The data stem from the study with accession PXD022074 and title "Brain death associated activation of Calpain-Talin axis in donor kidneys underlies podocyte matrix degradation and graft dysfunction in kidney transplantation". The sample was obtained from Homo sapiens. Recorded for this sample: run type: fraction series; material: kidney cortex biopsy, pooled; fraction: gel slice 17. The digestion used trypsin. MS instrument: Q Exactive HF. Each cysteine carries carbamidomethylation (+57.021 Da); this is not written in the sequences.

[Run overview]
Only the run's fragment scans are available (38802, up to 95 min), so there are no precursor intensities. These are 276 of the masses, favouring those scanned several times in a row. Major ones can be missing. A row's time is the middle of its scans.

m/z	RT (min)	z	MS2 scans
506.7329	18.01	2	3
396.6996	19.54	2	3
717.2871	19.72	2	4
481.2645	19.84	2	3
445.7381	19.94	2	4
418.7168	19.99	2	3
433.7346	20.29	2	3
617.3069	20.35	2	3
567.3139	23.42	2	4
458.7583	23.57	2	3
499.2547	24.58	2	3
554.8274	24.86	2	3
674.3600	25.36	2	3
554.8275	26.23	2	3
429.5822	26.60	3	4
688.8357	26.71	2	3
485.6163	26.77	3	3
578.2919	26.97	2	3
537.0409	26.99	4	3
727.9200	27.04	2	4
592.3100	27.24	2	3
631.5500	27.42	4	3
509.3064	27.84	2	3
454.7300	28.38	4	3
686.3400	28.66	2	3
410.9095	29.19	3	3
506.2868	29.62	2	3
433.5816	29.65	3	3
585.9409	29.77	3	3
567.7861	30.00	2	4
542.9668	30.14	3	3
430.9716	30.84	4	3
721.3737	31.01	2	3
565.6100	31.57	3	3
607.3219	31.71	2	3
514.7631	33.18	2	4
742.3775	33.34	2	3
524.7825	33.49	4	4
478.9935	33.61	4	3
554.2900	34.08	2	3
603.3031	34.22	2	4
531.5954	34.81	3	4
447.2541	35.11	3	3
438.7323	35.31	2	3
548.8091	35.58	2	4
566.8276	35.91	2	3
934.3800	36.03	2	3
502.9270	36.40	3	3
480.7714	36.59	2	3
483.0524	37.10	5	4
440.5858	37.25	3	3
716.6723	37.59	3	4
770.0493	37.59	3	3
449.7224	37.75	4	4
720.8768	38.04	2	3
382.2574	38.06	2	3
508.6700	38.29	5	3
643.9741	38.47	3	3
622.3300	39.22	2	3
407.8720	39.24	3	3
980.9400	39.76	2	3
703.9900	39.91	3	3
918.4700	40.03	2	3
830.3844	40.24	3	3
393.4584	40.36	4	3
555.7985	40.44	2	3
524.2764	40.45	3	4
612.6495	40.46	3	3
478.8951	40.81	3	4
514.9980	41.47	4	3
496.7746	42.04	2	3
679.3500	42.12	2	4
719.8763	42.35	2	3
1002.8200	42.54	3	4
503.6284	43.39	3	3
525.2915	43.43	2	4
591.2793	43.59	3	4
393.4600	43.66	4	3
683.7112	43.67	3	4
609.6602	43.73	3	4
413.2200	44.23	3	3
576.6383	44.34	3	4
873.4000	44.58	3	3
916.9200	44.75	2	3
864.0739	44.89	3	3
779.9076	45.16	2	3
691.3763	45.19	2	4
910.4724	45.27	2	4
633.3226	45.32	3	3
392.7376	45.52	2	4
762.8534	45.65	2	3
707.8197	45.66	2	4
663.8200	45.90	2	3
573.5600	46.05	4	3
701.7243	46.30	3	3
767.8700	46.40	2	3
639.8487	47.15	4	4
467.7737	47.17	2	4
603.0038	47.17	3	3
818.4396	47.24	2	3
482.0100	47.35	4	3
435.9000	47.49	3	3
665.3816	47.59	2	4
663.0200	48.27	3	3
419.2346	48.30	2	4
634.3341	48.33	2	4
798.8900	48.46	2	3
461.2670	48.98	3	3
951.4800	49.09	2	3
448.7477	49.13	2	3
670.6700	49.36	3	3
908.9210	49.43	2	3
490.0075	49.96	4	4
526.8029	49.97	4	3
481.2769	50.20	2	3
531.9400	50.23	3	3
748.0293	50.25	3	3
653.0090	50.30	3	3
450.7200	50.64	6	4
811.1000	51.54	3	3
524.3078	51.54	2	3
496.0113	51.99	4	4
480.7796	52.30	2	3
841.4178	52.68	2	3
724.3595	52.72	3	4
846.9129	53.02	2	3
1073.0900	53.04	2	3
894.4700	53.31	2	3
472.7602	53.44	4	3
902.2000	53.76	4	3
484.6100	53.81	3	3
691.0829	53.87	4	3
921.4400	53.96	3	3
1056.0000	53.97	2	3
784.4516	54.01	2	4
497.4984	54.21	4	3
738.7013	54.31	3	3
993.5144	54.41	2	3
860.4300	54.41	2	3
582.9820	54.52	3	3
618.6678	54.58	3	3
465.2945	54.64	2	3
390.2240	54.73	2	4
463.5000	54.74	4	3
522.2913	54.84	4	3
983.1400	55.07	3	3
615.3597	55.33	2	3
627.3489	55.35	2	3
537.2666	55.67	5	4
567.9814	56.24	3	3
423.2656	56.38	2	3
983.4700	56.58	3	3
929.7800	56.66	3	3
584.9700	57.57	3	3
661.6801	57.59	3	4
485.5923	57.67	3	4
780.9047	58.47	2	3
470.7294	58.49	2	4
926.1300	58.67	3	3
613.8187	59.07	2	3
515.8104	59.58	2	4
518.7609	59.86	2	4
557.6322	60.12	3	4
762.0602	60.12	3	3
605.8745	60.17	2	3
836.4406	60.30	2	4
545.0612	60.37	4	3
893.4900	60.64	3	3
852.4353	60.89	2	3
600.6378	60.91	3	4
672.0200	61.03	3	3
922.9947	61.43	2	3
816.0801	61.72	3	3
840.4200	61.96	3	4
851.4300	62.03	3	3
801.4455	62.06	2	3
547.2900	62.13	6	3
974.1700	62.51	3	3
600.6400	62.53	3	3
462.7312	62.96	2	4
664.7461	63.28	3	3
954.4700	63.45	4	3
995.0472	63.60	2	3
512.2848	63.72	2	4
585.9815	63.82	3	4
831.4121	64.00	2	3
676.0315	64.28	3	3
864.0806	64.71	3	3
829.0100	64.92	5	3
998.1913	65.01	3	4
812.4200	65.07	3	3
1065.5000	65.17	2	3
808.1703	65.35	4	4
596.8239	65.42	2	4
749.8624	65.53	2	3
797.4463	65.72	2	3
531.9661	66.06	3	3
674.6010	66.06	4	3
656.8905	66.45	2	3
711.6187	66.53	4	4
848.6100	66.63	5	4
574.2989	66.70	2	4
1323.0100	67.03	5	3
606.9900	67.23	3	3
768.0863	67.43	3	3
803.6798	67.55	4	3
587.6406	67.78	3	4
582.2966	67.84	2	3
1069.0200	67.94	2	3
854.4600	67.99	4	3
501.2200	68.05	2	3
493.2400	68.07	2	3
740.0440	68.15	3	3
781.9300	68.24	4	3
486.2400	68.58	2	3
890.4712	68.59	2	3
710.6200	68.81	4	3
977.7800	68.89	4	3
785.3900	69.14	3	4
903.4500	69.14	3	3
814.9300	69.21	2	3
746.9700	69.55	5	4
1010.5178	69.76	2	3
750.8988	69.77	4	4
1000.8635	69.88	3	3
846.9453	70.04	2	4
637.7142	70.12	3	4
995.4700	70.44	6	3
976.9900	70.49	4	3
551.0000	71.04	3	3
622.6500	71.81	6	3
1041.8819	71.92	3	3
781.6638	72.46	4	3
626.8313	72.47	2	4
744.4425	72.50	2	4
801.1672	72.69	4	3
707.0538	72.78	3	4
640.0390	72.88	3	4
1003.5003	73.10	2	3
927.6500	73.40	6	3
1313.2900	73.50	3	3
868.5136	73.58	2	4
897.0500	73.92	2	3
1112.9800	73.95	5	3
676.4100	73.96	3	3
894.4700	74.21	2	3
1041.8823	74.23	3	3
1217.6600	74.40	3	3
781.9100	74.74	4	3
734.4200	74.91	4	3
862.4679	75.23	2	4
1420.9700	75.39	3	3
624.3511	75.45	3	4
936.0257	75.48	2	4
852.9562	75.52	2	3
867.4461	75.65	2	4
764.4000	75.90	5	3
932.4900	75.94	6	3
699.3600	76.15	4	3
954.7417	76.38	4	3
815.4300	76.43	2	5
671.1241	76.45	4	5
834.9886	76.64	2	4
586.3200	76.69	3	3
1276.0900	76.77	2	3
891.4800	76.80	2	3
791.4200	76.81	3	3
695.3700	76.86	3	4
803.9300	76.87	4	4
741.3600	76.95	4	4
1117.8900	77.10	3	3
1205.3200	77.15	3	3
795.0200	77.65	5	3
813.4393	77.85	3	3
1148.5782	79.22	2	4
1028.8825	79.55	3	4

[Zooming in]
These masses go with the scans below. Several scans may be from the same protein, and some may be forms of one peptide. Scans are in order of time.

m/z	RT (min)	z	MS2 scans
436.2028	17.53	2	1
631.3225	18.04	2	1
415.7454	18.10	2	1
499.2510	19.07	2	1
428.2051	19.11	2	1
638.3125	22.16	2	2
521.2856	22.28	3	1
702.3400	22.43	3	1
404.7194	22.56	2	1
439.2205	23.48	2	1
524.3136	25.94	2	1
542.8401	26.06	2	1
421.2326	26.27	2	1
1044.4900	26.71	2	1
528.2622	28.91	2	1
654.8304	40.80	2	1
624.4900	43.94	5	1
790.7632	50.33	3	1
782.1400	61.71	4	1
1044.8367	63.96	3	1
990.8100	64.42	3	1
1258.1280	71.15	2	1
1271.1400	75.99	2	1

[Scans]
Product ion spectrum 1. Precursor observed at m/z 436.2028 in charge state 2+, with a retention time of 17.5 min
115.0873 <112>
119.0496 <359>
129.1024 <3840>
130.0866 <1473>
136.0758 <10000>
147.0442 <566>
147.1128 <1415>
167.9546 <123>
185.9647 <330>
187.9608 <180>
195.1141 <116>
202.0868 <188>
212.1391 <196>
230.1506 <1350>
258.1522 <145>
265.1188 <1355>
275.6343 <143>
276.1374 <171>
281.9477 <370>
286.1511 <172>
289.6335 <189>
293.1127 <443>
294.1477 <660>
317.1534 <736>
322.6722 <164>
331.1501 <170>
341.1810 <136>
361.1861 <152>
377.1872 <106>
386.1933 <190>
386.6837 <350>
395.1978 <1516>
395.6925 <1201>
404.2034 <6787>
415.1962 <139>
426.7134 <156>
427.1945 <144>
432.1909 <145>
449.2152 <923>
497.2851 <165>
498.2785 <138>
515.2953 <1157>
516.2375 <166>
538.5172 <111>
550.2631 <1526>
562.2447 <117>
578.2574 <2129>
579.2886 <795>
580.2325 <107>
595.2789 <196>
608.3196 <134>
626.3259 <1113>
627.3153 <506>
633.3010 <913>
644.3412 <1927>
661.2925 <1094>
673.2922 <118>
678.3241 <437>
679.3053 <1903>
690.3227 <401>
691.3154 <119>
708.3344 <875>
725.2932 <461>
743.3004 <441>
Suggested sequence: KMGSSSM(ox)K (prob. 90%)
Ion assignments: [(129.1024, "y1-H2O"), (130.0866, "y1-NH3"), (147.1128, "y1"), (230.1506, "y2-CH4SO"), (276.1374, "y2-H2O"), (289.6335, "b6²⁺"), (294.1477, "y2"), (404.2034, "precursor-CH4SO²⁺"), (427.1945, "precursor-H2O²⁺"), (550.2631, "a6"), (578.2574, "b6"), (661.2925, "b7-CH4SO"), (679.3053, "y7-CH4SO"), (725.2932, "b7"), (743.3004, "y7")]

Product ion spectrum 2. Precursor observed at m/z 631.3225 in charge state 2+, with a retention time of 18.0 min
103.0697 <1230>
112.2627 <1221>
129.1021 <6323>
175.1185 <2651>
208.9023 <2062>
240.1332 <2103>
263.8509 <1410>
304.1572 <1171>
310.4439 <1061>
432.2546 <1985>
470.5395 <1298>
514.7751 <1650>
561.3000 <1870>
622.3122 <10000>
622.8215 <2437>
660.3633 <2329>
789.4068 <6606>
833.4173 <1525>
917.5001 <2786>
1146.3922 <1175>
Suggested sequence: ESQKEVEKER (prob. 99%)
Ion assignments: [(175.1185, "y1"), (304.1572, "y2"), (432.2546, "y3"), (514.7751, "y8-NH3²⁺"), (561.3000, "y4"), (622.3122, "precursor-H2O²⁺"), (660.3633, "y5"), (789.4068, "y6"), (917.5001, "y7")]

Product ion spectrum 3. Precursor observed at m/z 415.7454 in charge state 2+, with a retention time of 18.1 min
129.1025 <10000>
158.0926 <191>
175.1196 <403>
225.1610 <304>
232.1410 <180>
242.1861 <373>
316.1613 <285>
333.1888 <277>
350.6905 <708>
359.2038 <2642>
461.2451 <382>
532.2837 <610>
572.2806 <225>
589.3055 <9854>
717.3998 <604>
Suggested sequence: LKGAQTGR (prob. 99%)
Ion assignments: [(158.0926, "y1-NH3"), (175.1196, "y1"), (225.1610, "b2-NH3"), (232.1410, "y2"), (242.1861, "b2"), (316.1613, "y3-NH3"), (333.1888, "y3"), (350.6905, "y7-NH3²⁺"), (359.2038, "y7²⁺"), (461.2451, "y4"), (532.2837, "y5"), (572.2806, "y6-NH3"), (589.3055, "y6"), (717.3998, "y7")]

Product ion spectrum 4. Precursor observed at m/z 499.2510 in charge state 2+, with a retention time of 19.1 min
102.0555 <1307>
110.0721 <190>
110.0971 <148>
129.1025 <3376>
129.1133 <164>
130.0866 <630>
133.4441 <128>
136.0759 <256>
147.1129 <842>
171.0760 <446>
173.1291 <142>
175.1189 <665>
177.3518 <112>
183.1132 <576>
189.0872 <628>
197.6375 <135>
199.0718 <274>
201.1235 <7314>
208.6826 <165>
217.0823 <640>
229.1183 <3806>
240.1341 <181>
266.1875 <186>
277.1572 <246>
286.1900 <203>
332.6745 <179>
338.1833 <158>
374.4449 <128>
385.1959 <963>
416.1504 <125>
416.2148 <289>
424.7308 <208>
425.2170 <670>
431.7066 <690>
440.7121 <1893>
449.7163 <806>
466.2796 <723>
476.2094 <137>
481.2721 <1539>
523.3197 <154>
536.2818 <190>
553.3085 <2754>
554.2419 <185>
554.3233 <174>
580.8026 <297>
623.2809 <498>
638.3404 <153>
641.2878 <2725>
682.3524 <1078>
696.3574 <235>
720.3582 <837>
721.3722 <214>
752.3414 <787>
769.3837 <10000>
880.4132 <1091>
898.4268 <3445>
Suggested sequence: VESESYRK (prob. 99%)
Ion assignments: [(102.0555, "immonium E"), (129.1025, "y1-H2O"), (129.1133, "immonium R"), (130.0866, "y1-NH3"), (136.0759, "immonium Y"), (147.1129, "y1"), (189.0872, "int. ES-CO"), (199.0718, "int. ES-H2O"), (201.1235, "a2"), (217.0823, "int. ES"), (229.1183, "b2"), (277.1572, "y4²⁺"), (286.1900, "y2-NH3"), (332.6745, "y5-H2O²⁺"), (385.1959, "y6²⁺"), (440.7121, "y7-H2O²⁺"), (449.7163, "y7²⁺"), (466.2796, "y3"), (536.2818, "y4-NH3"), (553.3085, "y4"), (682.3524, "y5"), (769.3837, "y6"), (880.4132, "y7-H2O"), (898.4268, "y7")]

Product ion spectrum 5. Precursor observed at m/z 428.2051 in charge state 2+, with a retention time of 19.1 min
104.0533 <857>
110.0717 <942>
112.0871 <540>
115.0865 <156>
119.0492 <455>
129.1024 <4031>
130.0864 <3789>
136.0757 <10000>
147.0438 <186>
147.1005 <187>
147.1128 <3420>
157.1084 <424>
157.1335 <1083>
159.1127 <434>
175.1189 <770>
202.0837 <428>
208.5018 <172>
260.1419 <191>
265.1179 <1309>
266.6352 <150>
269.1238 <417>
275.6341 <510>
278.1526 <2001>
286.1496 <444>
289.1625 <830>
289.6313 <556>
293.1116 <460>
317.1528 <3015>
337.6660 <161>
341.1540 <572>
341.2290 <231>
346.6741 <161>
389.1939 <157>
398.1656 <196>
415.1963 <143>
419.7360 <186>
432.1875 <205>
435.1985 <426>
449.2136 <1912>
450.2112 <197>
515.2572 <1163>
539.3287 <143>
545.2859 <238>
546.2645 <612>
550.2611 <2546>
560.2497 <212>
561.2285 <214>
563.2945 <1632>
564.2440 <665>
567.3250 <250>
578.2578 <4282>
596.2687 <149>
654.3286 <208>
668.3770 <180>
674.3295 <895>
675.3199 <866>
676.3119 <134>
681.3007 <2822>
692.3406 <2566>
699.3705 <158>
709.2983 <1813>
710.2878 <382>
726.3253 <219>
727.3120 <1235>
Compared with scan 1, the neutral mass is about 16.00 Da lighter. Shared peaks include scan 1's b6, b6²⁺ and y1. Moved by the same mass: that scan's b7 to 709.2983, y2 to 278.1526, y7 to 727.3120.
Suggested sequence: KMGSSSMK (prob. 90%)
Ion assignments: [(104.0533, "immonium M"), (129.1024, "y1-H2O"), (130.0864, "y1-NH3"), (147.1128, "y1"), (260.1419, "b2"), (278.1526, "y2"), (289.6313, "b6²⁺"), (550.2611, "a6"), (560.2497, "b6-H2O"), (561.2285, "b6-NH3"), (578.2578, "b6"), (596.2687, "y6"), (681.3007, "a7"), (709.2983, "b7"), (710.2878, "y7-NH3"), (727.3120, "y7")]

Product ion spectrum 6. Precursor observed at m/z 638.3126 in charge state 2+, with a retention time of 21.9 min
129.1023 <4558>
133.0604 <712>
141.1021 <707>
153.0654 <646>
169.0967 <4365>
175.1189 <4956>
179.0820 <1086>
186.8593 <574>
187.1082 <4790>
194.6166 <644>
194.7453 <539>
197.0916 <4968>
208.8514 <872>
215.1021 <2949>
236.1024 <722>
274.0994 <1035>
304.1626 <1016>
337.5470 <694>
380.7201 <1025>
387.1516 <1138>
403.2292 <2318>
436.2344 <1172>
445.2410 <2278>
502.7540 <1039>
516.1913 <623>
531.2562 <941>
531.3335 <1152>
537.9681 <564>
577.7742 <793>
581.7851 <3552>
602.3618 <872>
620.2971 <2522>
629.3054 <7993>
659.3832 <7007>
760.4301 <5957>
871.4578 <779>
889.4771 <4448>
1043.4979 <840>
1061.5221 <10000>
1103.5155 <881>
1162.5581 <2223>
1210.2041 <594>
Suggested sequence: (ac)-ATGDETGAKVER (prob. 90%)
Ion assignments: [(175.1189, "y1"), (187.1082, "a2"), (197.0916, "b2-H2O"), (215.1021, "b2"), (304.1626, "y2"), (380.7201, "y7²⁺"), (387.1516, "b4"), (403.2292, "y3"), (436.2344, "y8-H2O²⁺"), (445.2410, "y8²⁺"), (502.7540, "y9²⁺"), (516.1913, "b5"), (581.7851, "y11²⁺"), (602.3618, "y5"), (629.3054, "precursor-H2O²⁺"), (659.3832, "y6"), (760.4301, "y7"), (871.4578, "y8-H2O"), (889.4771, "y8"), (1061.5221, "y10"), (1162.5581, "y11")]

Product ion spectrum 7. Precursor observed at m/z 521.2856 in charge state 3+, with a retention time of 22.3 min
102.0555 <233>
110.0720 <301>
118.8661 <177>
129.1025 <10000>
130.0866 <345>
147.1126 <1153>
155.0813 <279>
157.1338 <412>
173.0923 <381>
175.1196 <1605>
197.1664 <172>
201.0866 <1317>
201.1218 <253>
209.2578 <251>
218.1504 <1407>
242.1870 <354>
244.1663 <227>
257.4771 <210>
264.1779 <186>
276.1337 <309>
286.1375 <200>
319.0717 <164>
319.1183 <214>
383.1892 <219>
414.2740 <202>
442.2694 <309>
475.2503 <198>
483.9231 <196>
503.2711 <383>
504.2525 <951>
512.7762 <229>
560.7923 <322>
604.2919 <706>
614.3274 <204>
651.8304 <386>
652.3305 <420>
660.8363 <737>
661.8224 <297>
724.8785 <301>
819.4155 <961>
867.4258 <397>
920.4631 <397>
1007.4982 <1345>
Suggested sequence: LKEAISTSKEQEAK (prob. 99%)
Ion assignments: [(102.0555, "immonium E"), (129.1025, "y1-H2O"), (130.0866, "y1-NH3"), (147.1126, "y1"), (201.1218, "y2-NH3"), (218.1504, "y2"), (242.1870, "b2"), (442.2694, "b4"), (475.2503, "y4"), (504.2525, "y9²⁺"), (560.7923, "y10²⁺"), (604.2919, "y5"), (651.8304, "y12-H2O²⁺"), (652.3305, "y12-NH3²⁺"), (660.8363, "y12²⁺"), (724.8785, "y13²⁺"), (819.4155, "y7"), (920.4631, "y8"), (1007.4982, "y9")]

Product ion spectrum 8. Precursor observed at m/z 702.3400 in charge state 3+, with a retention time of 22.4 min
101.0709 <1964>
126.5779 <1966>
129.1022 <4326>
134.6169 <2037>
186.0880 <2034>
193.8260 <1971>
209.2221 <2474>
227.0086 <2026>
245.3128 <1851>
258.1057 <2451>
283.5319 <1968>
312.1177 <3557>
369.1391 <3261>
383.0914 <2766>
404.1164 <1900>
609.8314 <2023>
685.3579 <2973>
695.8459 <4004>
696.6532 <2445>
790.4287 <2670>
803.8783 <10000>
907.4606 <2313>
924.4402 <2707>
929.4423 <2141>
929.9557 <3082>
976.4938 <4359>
Suggested sequence: QEAGISEGQGTAGEEEEKKK (prob. 90%)
Ion assignments: [(101.0709, "a1"), (129.1022, "y1-H2O"), (186.0880, "int. GQ"), (258.1057, "b2"), (312.1177, "b3-NH3"), (369.1391, "b4-NH3"), (695.8459, "y13²⁺"), (696.6532, "precursor-NH3³⁺"), (790.4287, "y6"), (803.8783, "y15²⁺"), (924.4402, "y18²⁺"), (976.4938, "y8")]

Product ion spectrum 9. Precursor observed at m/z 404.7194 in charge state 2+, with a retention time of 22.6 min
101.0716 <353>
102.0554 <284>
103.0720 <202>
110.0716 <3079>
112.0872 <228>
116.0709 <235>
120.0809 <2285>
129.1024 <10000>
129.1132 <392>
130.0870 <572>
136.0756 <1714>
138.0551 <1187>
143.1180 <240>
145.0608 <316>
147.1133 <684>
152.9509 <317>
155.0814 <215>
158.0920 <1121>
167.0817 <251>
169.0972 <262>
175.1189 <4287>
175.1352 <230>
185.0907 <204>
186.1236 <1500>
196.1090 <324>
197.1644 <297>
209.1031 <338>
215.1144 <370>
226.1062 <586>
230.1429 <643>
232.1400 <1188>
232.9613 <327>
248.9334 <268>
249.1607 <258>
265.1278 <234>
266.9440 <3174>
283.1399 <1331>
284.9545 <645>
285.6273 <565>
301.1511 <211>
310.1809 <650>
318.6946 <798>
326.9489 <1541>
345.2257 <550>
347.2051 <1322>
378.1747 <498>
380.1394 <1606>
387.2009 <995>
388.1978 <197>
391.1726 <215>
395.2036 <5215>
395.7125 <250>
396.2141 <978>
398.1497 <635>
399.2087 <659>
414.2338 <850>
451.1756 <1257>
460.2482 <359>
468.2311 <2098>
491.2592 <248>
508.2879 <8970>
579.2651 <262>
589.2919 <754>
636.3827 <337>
Suggested sequence: DGKLYGR (prob. 99%)
Ion assignments: [(112.0872, "immonium R-NH3"), (129.1132, "immonium R"), (136.0756, "immonium Y"), (145.0608, "a2"), (158.0920, "y1-NH3"), (175.1189, "y1"), (186.1236, "int. GK"), (215.1144, "y2-NH3"), (232.1400, "y2"), (283.1399, "b3-H2O"), (301.1511, "b3"), (310.1809, "y5-NH3²⁺"), (318.6946, "y5²⁺"), (347.2051, "y6²⁺"), (378.1747, "y3-NH3"), (395.2036, "y3"), (395.7125, "precursor-H2O²⁺"), (414.2338, "b4"), (491.2592, "y4-NH3"), (508.2879, "y4"), (636.3827, "y5")]

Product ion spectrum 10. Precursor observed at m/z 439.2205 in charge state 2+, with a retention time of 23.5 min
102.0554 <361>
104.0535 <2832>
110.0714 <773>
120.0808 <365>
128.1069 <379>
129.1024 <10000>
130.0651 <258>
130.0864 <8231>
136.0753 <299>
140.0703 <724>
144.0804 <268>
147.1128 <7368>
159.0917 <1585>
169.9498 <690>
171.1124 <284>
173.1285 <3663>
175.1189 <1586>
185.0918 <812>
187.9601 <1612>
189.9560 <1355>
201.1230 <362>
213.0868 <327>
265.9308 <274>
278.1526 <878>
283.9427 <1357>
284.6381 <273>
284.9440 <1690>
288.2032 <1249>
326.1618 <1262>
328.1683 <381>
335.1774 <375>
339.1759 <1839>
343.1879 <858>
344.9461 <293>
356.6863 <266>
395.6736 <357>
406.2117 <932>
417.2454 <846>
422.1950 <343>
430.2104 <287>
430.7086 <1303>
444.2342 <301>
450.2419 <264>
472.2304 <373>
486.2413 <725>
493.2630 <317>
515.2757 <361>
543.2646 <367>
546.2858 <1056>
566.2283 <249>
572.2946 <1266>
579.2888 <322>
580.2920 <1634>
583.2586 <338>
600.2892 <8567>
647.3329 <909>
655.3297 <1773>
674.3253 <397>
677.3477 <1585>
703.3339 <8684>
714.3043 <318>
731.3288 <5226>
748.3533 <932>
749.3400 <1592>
Suggested sequence: WREAGMK (prob. 99%)
Ion assignments: [(102.0554, "immonium E"), (104.0535, "immonium M"), (129.1024, "y1-H2O"), (130.0864, "y1-NH3"), (147.1128, "y1"), (159.0917, "immonium W"), (278.1526, "y2"), (326.1618, "b2-NH3"), (335.1774, "y3"), (343.1879, "b2"), (406.2117, "y4"), (430.7086, "precursor-NH3²⁺"), (444.2342, "a3"), (472.2304, "b3"), (515.2757, "a4"), (543.2646, "b4"), (572.2946, "a5"), (583.2586, "b5-NH3"), (600.2892, "b5"), (674.3253, "y6-NH3"), (703.3339, "a6"), (714.3043, "b6-NH3"), (731.3288, "b6")]

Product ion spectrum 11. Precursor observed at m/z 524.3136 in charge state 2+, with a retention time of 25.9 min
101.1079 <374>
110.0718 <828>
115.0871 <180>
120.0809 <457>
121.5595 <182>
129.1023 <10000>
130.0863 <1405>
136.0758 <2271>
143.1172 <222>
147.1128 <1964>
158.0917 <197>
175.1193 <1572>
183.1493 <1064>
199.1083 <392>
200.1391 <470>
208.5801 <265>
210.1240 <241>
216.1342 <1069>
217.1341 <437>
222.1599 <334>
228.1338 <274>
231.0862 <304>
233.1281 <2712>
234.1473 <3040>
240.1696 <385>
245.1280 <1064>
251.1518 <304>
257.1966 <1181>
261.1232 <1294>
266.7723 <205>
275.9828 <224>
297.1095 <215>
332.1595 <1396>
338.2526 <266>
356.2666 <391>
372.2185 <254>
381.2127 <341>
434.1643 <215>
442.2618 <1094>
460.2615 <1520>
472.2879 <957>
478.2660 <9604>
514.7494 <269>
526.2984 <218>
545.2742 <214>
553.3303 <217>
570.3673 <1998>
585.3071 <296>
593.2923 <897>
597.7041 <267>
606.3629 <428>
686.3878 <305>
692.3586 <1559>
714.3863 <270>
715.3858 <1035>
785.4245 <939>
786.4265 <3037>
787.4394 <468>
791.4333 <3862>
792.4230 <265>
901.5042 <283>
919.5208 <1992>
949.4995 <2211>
Suggested sequence: KKVVDPFSK (prob. 99%)
Ion assignments: [(101.1079, "a1"), (120.0809, "immonium F"), (129.1023, "y1-H2O"), (130.0863, "y1-NH3"), (147.1128, "y1"), (216.1342, "y2-H2O"), (217.1341, "int. PF-CO"), (234.1473, "y2"), (240.1696, "b2-NH3"), (245.1280, "int. PF"), (257.1966, "b2"), (332.1595, "int. PFS"), (338.2526, "b3-H2O"), (356.2666, "b3"), (381.2127, "y3"), (442.2618, "b8-H2O²⁺"), (460.2615, "y8²⁺"), (478.2660, "y4"), (553.3303, "b5-NH3"), (570.3673, "b5"), (593.2923, "y5"), (692.3586, "y6"), (791.4333, "y7"), (901.5042, "b8"), (919.5208, "y8")]

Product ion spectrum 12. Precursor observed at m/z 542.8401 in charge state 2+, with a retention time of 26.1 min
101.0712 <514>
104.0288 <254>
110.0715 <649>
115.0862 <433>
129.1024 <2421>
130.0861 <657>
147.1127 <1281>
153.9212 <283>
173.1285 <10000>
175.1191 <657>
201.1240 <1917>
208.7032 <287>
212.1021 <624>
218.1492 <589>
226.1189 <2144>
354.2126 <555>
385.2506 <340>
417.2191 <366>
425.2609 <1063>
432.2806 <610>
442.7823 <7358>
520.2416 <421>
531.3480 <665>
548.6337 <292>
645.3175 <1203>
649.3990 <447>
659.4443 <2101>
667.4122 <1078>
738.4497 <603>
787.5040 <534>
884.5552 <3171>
Suggested sequence: TVPQKVTIAK (prob. 99%)
Ion assignments: [(101.0712, "immonium Q"), (129.1024, "y1-H2O"), (130.0861, "y1-NH3"), (147.1127, "y1"), (173.1285, "a2"), (201.1240, "b2"), (218.1492, "y2"), (226.1189, "int. PQ"), (354.2126, "int. PQK"), (385.2506, "y7-H2O²⁺"), (425.2609, "b8-H2O²⁺"), (432.2806, "y4"), (442.7823, "y8²⁺"), (531.3480, "y5"), (659.4443, "y6"), (667.4122, "int. PQKVTI"), (787.5040, "y7"), (884.5552, "y8")]

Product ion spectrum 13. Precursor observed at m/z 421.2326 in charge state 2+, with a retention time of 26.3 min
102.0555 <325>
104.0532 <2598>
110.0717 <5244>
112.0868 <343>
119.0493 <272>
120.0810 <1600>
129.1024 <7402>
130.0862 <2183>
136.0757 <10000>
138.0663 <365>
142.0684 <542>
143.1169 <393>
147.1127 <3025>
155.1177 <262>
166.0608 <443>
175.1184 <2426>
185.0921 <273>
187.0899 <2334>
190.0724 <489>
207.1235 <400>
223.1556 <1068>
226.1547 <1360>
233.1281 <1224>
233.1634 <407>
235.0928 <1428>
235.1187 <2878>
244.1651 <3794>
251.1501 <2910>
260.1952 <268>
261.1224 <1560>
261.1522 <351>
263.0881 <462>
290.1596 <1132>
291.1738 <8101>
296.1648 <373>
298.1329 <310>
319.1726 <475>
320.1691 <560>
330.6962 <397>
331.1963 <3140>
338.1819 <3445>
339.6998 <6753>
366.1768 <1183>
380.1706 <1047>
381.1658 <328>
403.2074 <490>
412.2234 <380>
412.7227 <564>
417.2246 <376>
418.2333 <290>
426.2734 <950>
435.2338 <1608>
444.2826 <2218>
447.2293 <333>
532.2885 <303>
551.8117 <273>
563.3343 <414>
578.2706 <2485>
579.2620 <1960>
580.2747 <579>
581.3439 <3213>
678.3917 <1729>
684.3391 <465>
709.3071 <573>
Suggested sequence: YPHLSPK (prob. 99%)
Ion assignments: [(110.0717, "immonium H"), (129.1024, "y1-H2O"), (130.0862, "y1-NH3"), (136.0757, "immonium Y"), (147.1127, "y1"), (185.0921, "int. SP"), (207.1235, "int. PH-CO"), (223.1556, "int. HL-CO"), (226.1547, "y2-H2O"), (233.1281, "a2"), (235.1187, "int. PH"), (244.1651, "y2"), (251.1501, "int. HL"), (261.1224, "b2"), (291.1738, "y5²⁺"), (320.1691, "int. HLS-H2O"), (330.6962, "y6-H2O²⁺"), (331.1963, "y3"), (338.1819, "int. HLS"), (339.6998, "y6²⁺"), (380.1706, "b3-H2O"), (412.2234, "precursor-H2O²⁺"), (412.7227, "precursor-NH3²⁺"), (426.2734, "y4-H2O"), (435.2338, "int. PHLS"), (444.2826, "y4"), (532.2885, "int. PHLSP"), (563.3343, "y5-H2O"), (581.3439, "y5"), (678.3917, "y6")]

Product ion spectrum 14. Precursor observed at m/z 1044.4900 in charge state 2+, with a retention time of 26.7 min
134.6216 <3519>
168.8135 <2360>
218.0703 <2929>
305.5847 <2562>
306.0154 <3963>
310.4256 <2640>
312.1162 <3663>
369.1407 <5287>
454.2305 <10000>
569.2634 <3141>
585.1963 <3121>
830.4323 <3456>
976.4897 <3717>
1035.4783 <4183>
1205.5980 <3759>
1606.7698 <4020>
Suggested sequence: (pyro)-QEAGISEGQGTAGEEEEKKK (prob. 90%)
Ion assignments: [(312.1162, "b3"), (369.1407, "b4"), (569.2634, "b6"), (976.4897, "y8"), (1035.4783, "precursor-H2O²⁺"), (1205.5980, "y11"), (1606.7698, "y15")]

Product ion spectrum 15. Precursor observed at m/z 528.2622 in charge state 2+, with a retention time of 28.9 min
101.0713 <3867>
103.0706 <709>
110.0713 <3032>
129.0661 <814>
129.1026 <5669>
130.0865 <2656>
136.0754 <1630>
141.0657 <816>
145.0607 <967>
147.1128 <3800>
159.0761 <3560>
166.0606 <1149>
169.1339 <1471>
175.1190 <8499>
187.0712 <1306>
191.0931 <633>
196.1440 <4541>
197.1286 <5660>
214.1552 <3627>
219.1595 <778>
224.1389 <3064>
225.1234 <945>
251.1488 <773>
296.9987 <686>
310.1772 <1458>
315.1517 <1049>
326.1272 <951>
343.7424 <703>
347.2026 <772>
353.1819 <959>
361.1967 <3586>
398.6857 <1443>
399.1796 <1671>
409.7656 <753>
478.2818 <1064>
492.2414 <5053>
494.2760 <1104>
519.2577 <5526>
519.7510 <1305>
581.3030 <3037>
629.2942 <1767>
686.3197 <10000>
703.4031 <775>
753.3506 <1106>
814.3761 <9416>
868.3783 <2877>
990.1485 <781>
Suggested sequence: QLQGHMWR (prob. 99%)
Ion assignments: [(101.0713, "a1"), (110.0713, "immonium H"), (175.1190, "y1"), (214.1552, "a2"), (224.1389, "b2-H2O"), (225.1234, "b2-NH3"), (315.1517, "y4²⁺"), (326.1272, "int. GHM"), (353.1819, "b3-NH3"), (361.1967, "y2"), (399.1796, "y6-NH3²⁺"), (492.2414, "y3"), (519.2577, "precursor-H2O²⁺"), (519.7510, "precursor-NH3²⁺"), (629.2942, "y4"), (686.3197, "y5"), (814.3761, "y6")]

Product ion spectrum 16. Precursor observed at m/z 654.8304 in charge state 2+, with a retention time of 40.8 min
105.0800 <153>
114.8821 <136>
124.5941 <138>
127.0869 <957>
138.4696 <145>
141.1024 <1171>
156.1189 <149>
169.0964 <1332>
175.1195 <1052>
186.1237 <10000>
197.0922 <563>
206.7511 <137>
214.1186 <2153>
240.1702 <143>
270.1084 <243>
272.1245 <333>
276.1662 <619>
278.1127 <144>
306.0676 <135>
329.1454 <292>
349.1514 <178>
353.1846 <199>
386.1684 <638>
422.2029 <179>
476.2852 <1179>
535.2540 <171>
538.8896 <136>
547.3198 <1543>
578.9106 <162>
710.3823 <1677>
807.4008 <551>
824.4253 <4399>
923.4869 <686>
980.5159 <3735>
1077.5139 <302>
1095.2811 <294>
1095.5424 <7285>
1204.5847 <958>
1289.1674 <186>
Suggested sequence: NVDGVNYASITR (prob. 99%)
Ion assignments: [(175.1195, "y1"), (186.1237, "a2"), (197.0922, "b2-NH3"), (214.1186, "b2"), (272.1245, "int. VDG"), (276.1662, "y2"), (278.1127, "int. NY"), (329.1454, "b3"), (349.1514, "int. NYA"), (386.1684, "b4"), (476.2852, "y4"), (547.3198, "y5"), (710.3823, "y6"), (807.4008, "y7-NH3"), (824.4253, "y7"), (923.4869, "y8"), (980.5159, "y9"), (1095.5424, "y10")]

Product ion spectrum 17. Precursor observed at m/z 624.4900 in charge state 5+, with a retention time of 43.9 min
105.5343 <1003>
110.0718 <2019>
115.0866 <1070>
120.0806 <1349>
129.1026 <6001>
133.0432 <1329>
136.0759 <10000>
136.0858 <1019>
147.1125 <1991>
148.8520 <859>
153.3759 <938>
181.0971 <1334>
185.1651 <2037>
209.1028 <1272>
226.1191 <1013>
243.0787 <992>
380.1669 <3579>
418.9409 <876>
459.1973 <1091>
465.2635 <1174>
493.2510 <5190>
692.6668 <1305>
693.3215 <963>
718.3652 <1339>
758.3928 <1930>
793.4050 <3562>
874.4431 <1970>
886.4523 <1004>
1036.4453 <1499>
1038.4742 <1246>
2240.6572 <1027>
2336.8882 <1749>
Suggested sequence: NQHIPQYCGSCWAHASTSAMADRINIK selected as M+2 (prob. 90%)
Ion assignments: [(110.0718, "immonium H"), (129.1026, "y1-H2O"), (133.0432, "immonium C(cam)"), (136.0759, "immonium Y"), (147.1125, "y1"), (209.1028, "int. AH"), (226.1191, "int. PQ"), (380.1669, "b3"), (493.2510, "b4"), (692.6668, "y19³⁺"), (718.3652, "b6"), (793.4050, "y15²⁺"), (886.4523, "y16²⁺"), (1038.4742, "y19²⁺")]

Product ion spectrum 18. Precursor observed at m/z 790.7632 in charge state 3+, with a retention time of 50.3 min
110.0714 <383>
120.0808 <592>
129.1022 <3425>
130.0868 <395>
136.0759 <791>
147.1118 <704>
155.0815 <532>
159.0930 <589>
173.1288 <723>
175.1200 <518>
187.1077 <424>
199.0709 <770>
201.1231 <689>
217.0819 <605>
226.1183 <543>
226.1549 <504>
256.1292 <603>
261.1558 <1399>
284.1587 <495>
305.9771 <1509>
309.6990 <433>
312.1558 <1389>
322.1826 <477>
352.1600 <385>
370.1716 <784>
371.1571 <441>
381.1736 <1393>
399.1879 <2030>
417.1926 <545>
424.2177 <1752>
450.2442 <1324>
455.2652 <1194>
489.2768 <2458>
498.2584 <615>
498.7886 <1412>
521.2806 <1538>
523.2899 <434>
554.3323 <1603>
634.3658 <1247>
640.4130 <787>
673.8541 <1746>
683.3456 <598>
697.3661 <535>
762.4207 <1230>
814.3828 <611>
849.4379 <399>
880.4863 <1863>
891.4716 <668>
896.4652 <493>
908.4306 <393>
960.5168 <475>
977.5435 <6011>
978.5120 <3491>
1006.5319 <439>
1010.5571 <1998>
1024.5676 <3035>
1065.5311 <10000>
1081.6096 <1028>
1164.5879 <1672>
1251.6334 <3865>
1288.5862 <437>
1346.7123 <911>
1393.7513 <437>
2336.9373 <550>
Suggested sequence: KPEELKDLAPGTNPPFLVYNK (prob. 90%)
Ion assignments: [(120.0808, "immonium F"), (129.1022, "y1-H2O"), (130.0868, "y1-NH3"), (136.0759, "immonium Y"), (147.1118, "y1"), (226.1183, "int. APG"), (226.1549, "b2"), (256.1292, "int. PGT"), (261.1558, "y2"), (370.1716, "int. PGTN"), (424.2177, "y3"), (455.2652, "int. PPFL"), (489.2768, "y8²⁺"), (523.2899, "y4"), (554.3323, "int. PPFLV"), (673.8541, "y12²⁺"), (697.3661, "b13²⁺"), (880.4863, "y7"), (960.5168, "y8-NH3"), (977.5435, "y8"), (1024.5676, "b9"), (1346.7123, "y12"), (1393.7513, "b13")]
Further peaks fit a co-eluting peptide: ESISVSSEQLAQFR/2 at m/z 790.90, with y1 175.1200, b2 217.0819, y3 450.2442, y4 521.2806, y5 634.3658, y6 762.4207, y7 891.4716, y9 1065.5311, y11 1251.6334

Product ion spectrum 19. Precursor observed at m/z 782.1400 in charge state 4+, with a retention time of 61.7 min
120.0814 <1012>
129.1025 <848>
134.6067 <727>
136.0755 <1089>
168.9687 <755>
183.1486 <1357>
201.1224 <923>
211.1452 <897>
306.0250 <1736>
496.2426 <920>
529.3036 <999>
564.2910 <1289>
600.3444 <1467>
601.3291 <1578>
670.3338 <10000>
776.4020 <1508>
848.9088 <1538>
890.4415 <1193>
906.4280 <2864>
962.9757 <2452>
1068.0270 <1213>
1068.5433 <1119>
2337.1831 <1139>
Suggested sequence: RLDDYLNTPLLDEIDPDSAEEPPVSRR (prob. 90%)
Ion assignments: [(136.0755, "immonium Y"), (183.1486, "int. PL-CO"), (211.1452, "int. PL"), (496.2426, "b8²⁺"), (564.2910, "y10²⁺"), (670.3338, "y12²⁺"), (776.4020, "b6"), (848.9088, "y15²⁺"), (890.4415, "b7"), (906.4280, "y16²⁺"), (962.9757, "y17²⁺"), (1068.0270, "y19²⁺")]

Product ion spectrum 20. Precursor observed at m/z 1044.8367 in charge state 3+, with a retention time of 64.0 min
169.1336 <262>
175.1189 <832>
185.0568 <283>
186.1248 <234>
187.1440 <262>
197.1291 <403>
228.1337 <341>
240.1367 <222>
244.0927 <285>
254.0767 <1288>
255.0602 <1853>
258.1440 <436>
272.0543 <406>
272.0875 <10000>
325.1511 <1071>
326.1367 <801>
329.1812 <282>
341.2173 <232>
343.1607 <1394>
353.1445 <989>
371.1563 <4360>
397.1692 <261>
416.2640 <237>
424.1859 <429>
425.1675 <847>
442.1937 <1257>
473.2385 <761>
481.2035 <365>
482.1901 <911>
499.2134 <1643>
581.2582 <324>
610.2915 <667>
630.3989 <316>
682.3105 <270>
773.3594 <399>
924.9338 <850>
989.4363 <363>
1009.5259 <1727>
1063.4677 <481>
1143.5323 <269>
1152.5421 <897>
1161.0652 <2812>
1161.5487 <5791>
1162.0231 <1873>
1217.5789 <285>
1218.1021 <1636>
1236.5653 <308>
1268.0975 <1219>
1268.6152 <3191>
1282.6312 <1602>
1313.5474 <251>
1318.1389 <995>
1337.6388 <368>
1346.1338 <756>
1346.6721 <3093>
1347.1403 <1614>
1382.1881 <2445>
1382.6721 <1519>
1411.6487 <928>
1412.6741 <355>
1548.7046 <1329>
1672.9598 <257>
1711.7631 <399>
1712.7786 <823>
Suggested sequence: (ac)-DNVAGVTLPVFEHYHEGTDSYELTGLAR (prob. 50%); or anything else (prob. 50%)
Ion assignments: [(169.1336, "int. PV-CO"), (175.1189, "y1"), (197.1291, "int. PV"), (228.1337, "int. VAG"), (244.0927, "a2"), (254.0767, "b2-H2O"), (255.0602, "b2-NH3"), (258.1440, "int. GVT"), (272.0875, "b2"), (329.1812, "int. AGVT"), (343.1607, "a3"), (353.1445, "b3-H2O"), (371.1563, "b3"), (416.2640, "y4"), (424.1859, "b4-H2O"), (425.1675, "b4-NH3"), (442.1937, "b4"), (473.2385, "int. PVFE"), (481.2035, "b5-H2O"), (482.1901, "b5-NH3"), (499.2134, "b5"), (581.2582, "b6-NH3"), (630.3989, "y6"), (682.3105, "b7-NH3"), (773.3594, "int. PVFEHY"), (924.9338, "y16²⁺"), (989.4363, "y17²⁺"), (1009.5259, "y9"), (1152.5421, "y20-NH3²⁺"), (1161.0652, "y20²⁺"), (1217.5789, "y21²⁺"), (1268.0975, "y22²⁺"), (1282.6312, "y12"), (1337.6388, "y24-NH3²⁺"), (1346.1338, "y24²⁺"), (1411.6487, "y13"), (1548.7046, "y14"), (1711.7631, "y15")]

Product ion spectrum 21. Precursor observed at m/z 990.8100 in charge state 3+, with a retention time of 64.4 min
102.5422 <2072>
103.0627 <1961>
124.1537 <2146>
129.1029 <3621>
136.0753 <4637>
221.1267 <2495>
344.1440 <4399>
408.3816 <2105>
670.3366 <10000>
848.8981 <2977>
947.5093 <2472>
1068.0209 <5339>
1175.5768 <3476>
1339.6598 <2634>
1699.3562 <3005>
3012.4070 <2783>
Suggested sequence: LDDYLNTPLLDEIDPDSAEEPPVSRR selected as M+1 (prob. 55%); or anything else (prob. 45%)
Ion assignments: [(136.0753, "immonium Y"), (344.1440, "b3"), (670.3366, "y12²⁺"), (848.8981, "y15²⁺"), (1068.0209, "y19²⁺"), (1175.5768, "y21²⁺"), (1339.6598, "y12")]

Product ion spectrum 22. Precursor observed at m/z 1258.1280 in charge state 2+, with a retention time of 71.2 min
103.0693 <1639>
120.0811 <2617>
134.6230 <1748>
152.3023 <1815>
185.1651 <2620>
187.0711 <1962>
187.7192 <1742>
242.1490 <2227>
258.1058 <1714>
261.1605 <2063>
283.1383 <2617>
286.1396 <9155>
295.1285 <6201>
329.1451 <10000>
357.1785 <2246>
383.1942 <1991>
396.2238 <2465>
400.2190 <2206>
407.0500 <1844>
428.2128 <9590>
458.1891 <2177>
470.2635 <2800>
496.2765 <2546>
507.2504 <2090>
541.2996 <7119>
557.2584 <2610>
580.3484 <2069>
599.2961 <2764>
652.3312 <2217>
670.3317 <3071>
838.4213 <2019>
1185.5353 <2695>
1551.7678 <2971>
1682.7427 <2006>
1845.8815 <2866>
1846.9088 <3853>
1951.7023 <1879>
Suggested sequence: AAGEVLEPANLLAEEKDEDLLFE (prob. 90%)
Ion assignments: [(120.0811, "immonium F"), (258.1058, "int. AGE"), (283.1383, "int. PAN"), (286.1396, "int. GEV"), (295.1285, "y2"), (329.1451, "b4"), (357.1785, "int. AGEV"), (396.2238, "int. PANL"), (400.2190, "a5"), (428.2128, "b5"), (541.2996, "b6"), (652.3312, "b7-H2O"), (670.3317, "b7"), (838.4213, "b9"), (1845.8815, "y16")]

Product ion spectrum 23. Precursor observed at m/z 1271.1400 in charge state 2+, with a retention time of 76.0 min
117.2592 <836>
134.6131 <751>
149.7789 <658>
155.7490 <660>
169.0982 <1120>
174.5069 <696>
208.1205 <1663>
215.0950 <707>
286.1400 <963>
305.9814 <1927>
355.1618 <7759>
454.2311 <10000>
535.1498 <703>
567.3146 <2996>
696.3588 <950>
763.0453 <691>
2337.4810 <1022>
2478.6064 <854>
Suggested sequence: (+26)-AAGEVLEPANLLAEEKDEDLLFE (prob. 40%); or anything else (prob. 60%)
Ion assignments: [(169.0982, "b2"), (286.1400, "int. GEV"), (355.1618, "b4"), (454.2311, "b5"), (567.3146, "b6"), (696.3588, "b7")]

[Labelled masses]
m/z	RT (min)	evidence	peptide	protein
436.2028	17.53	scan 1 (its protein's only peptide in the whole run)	KMGSSSM(ox)K	CEL (rests on one peptide)
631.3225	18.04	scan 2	ESQKEVEKER	CCDC127
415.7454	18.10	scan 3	LKGAQTGR	ATP6V1D
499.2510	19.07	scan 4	VESESYRK	ENOPH1
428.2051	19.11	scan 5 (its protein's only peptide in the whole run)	KMGSSSMK	CEL (rests on one peptide)
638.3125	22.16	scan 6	(ac)-ATGDETGAKVER	RPS3A
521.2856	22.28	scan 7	LKEAISTSKEQEAK	SNAP29
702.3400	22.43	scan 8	QEAGISEGQGTAGEEEEKKK	DENR
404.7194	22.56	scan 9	DGKLYGR	CNDP2 (or a close relative)
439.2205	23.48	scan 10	WREAGMK	ENOPH1
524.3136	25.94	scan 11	KKVVDPFSK	RPS3A
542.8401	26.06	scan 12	TVPQKVTIAK	DENR
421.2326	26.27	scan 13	YPHLSPK	CLIC2
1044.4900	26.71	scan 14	(pyro)-QEAGISEGQGTAGEEEEKKK	DENR
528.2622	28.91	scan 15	QLQGHMWR	ENOPH1
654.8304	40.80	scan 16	NVDGVNYASITR	CTSZ
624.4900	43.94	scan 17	NQHIPQYCGSCWAHASTSAMADRINIK selected as M+2	CTSZ
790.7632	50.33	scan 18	KPEELKDLAPGTNPPFLVYNK	CLIC2
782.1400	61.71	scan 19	RLDDYLNTPLLDEIDPDSAEEPPVSRR	CLIC2
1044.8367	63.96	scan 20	(ac)-DNVAGVTLPVFEHYHEGTDSYELTGLAR (only a guess)	ATP6V1D, if the peptide is right
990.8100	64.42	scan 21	LDDYLNTPLLDEIDPDSAEEPPVSRR selected as M+1 (uncertain)	CLIC2, if the peptide is right
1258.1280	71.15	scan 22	AAGEVLEPANLLAEEKDEDLLFE	ATP6V1D
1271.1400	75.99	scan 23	(+26)-AAGEVLEPANLLAEEKDEDLLFE (only a guess)	ATP6V1D, if the peptide is right

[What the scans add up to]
- Scans 3 and 22: 2 peptides of V-type proton ATPase subunit D (ATP6V1D, Q9Y5K8). These scans cover residues 23-30 and 225-247 of its 247 residues. Scans 20 and 23 may belong here too.
- Scans 4, 10 and 15: 3 peptides of Enolase-phosphatase E1 (ENOPH1, Q9UHY7). These scans cover residues 112-119, 142-148 and 188-195 of its 261 residues.
- Scans 6 and 11: 2 peptides of Small ribosomal subunit protein eS1 (RPS3A, P61247). These scans cover residues 19-27 and 241-252 of its 264 residues.
- Scans 8, 12 and 14: 2 peptides of Density-regulated protein (DENR, O43583). These scans cover residues 76-95 and 110-119 of its 198 residues.
- Scans 13, 18 and 19: 3 peptides of Chloride intracellular channel protein 2 (CLIC2, O15247). These scans cover residues 57-77, 99-105 and 145-171 of its 247 residues. Scan 21 may belong here too.
- Scans 16 and 17: 2 peptides of Cathepsin Z (CTSZ, Q9UBR2). These scans cover residues 70-108 of its 303 residues.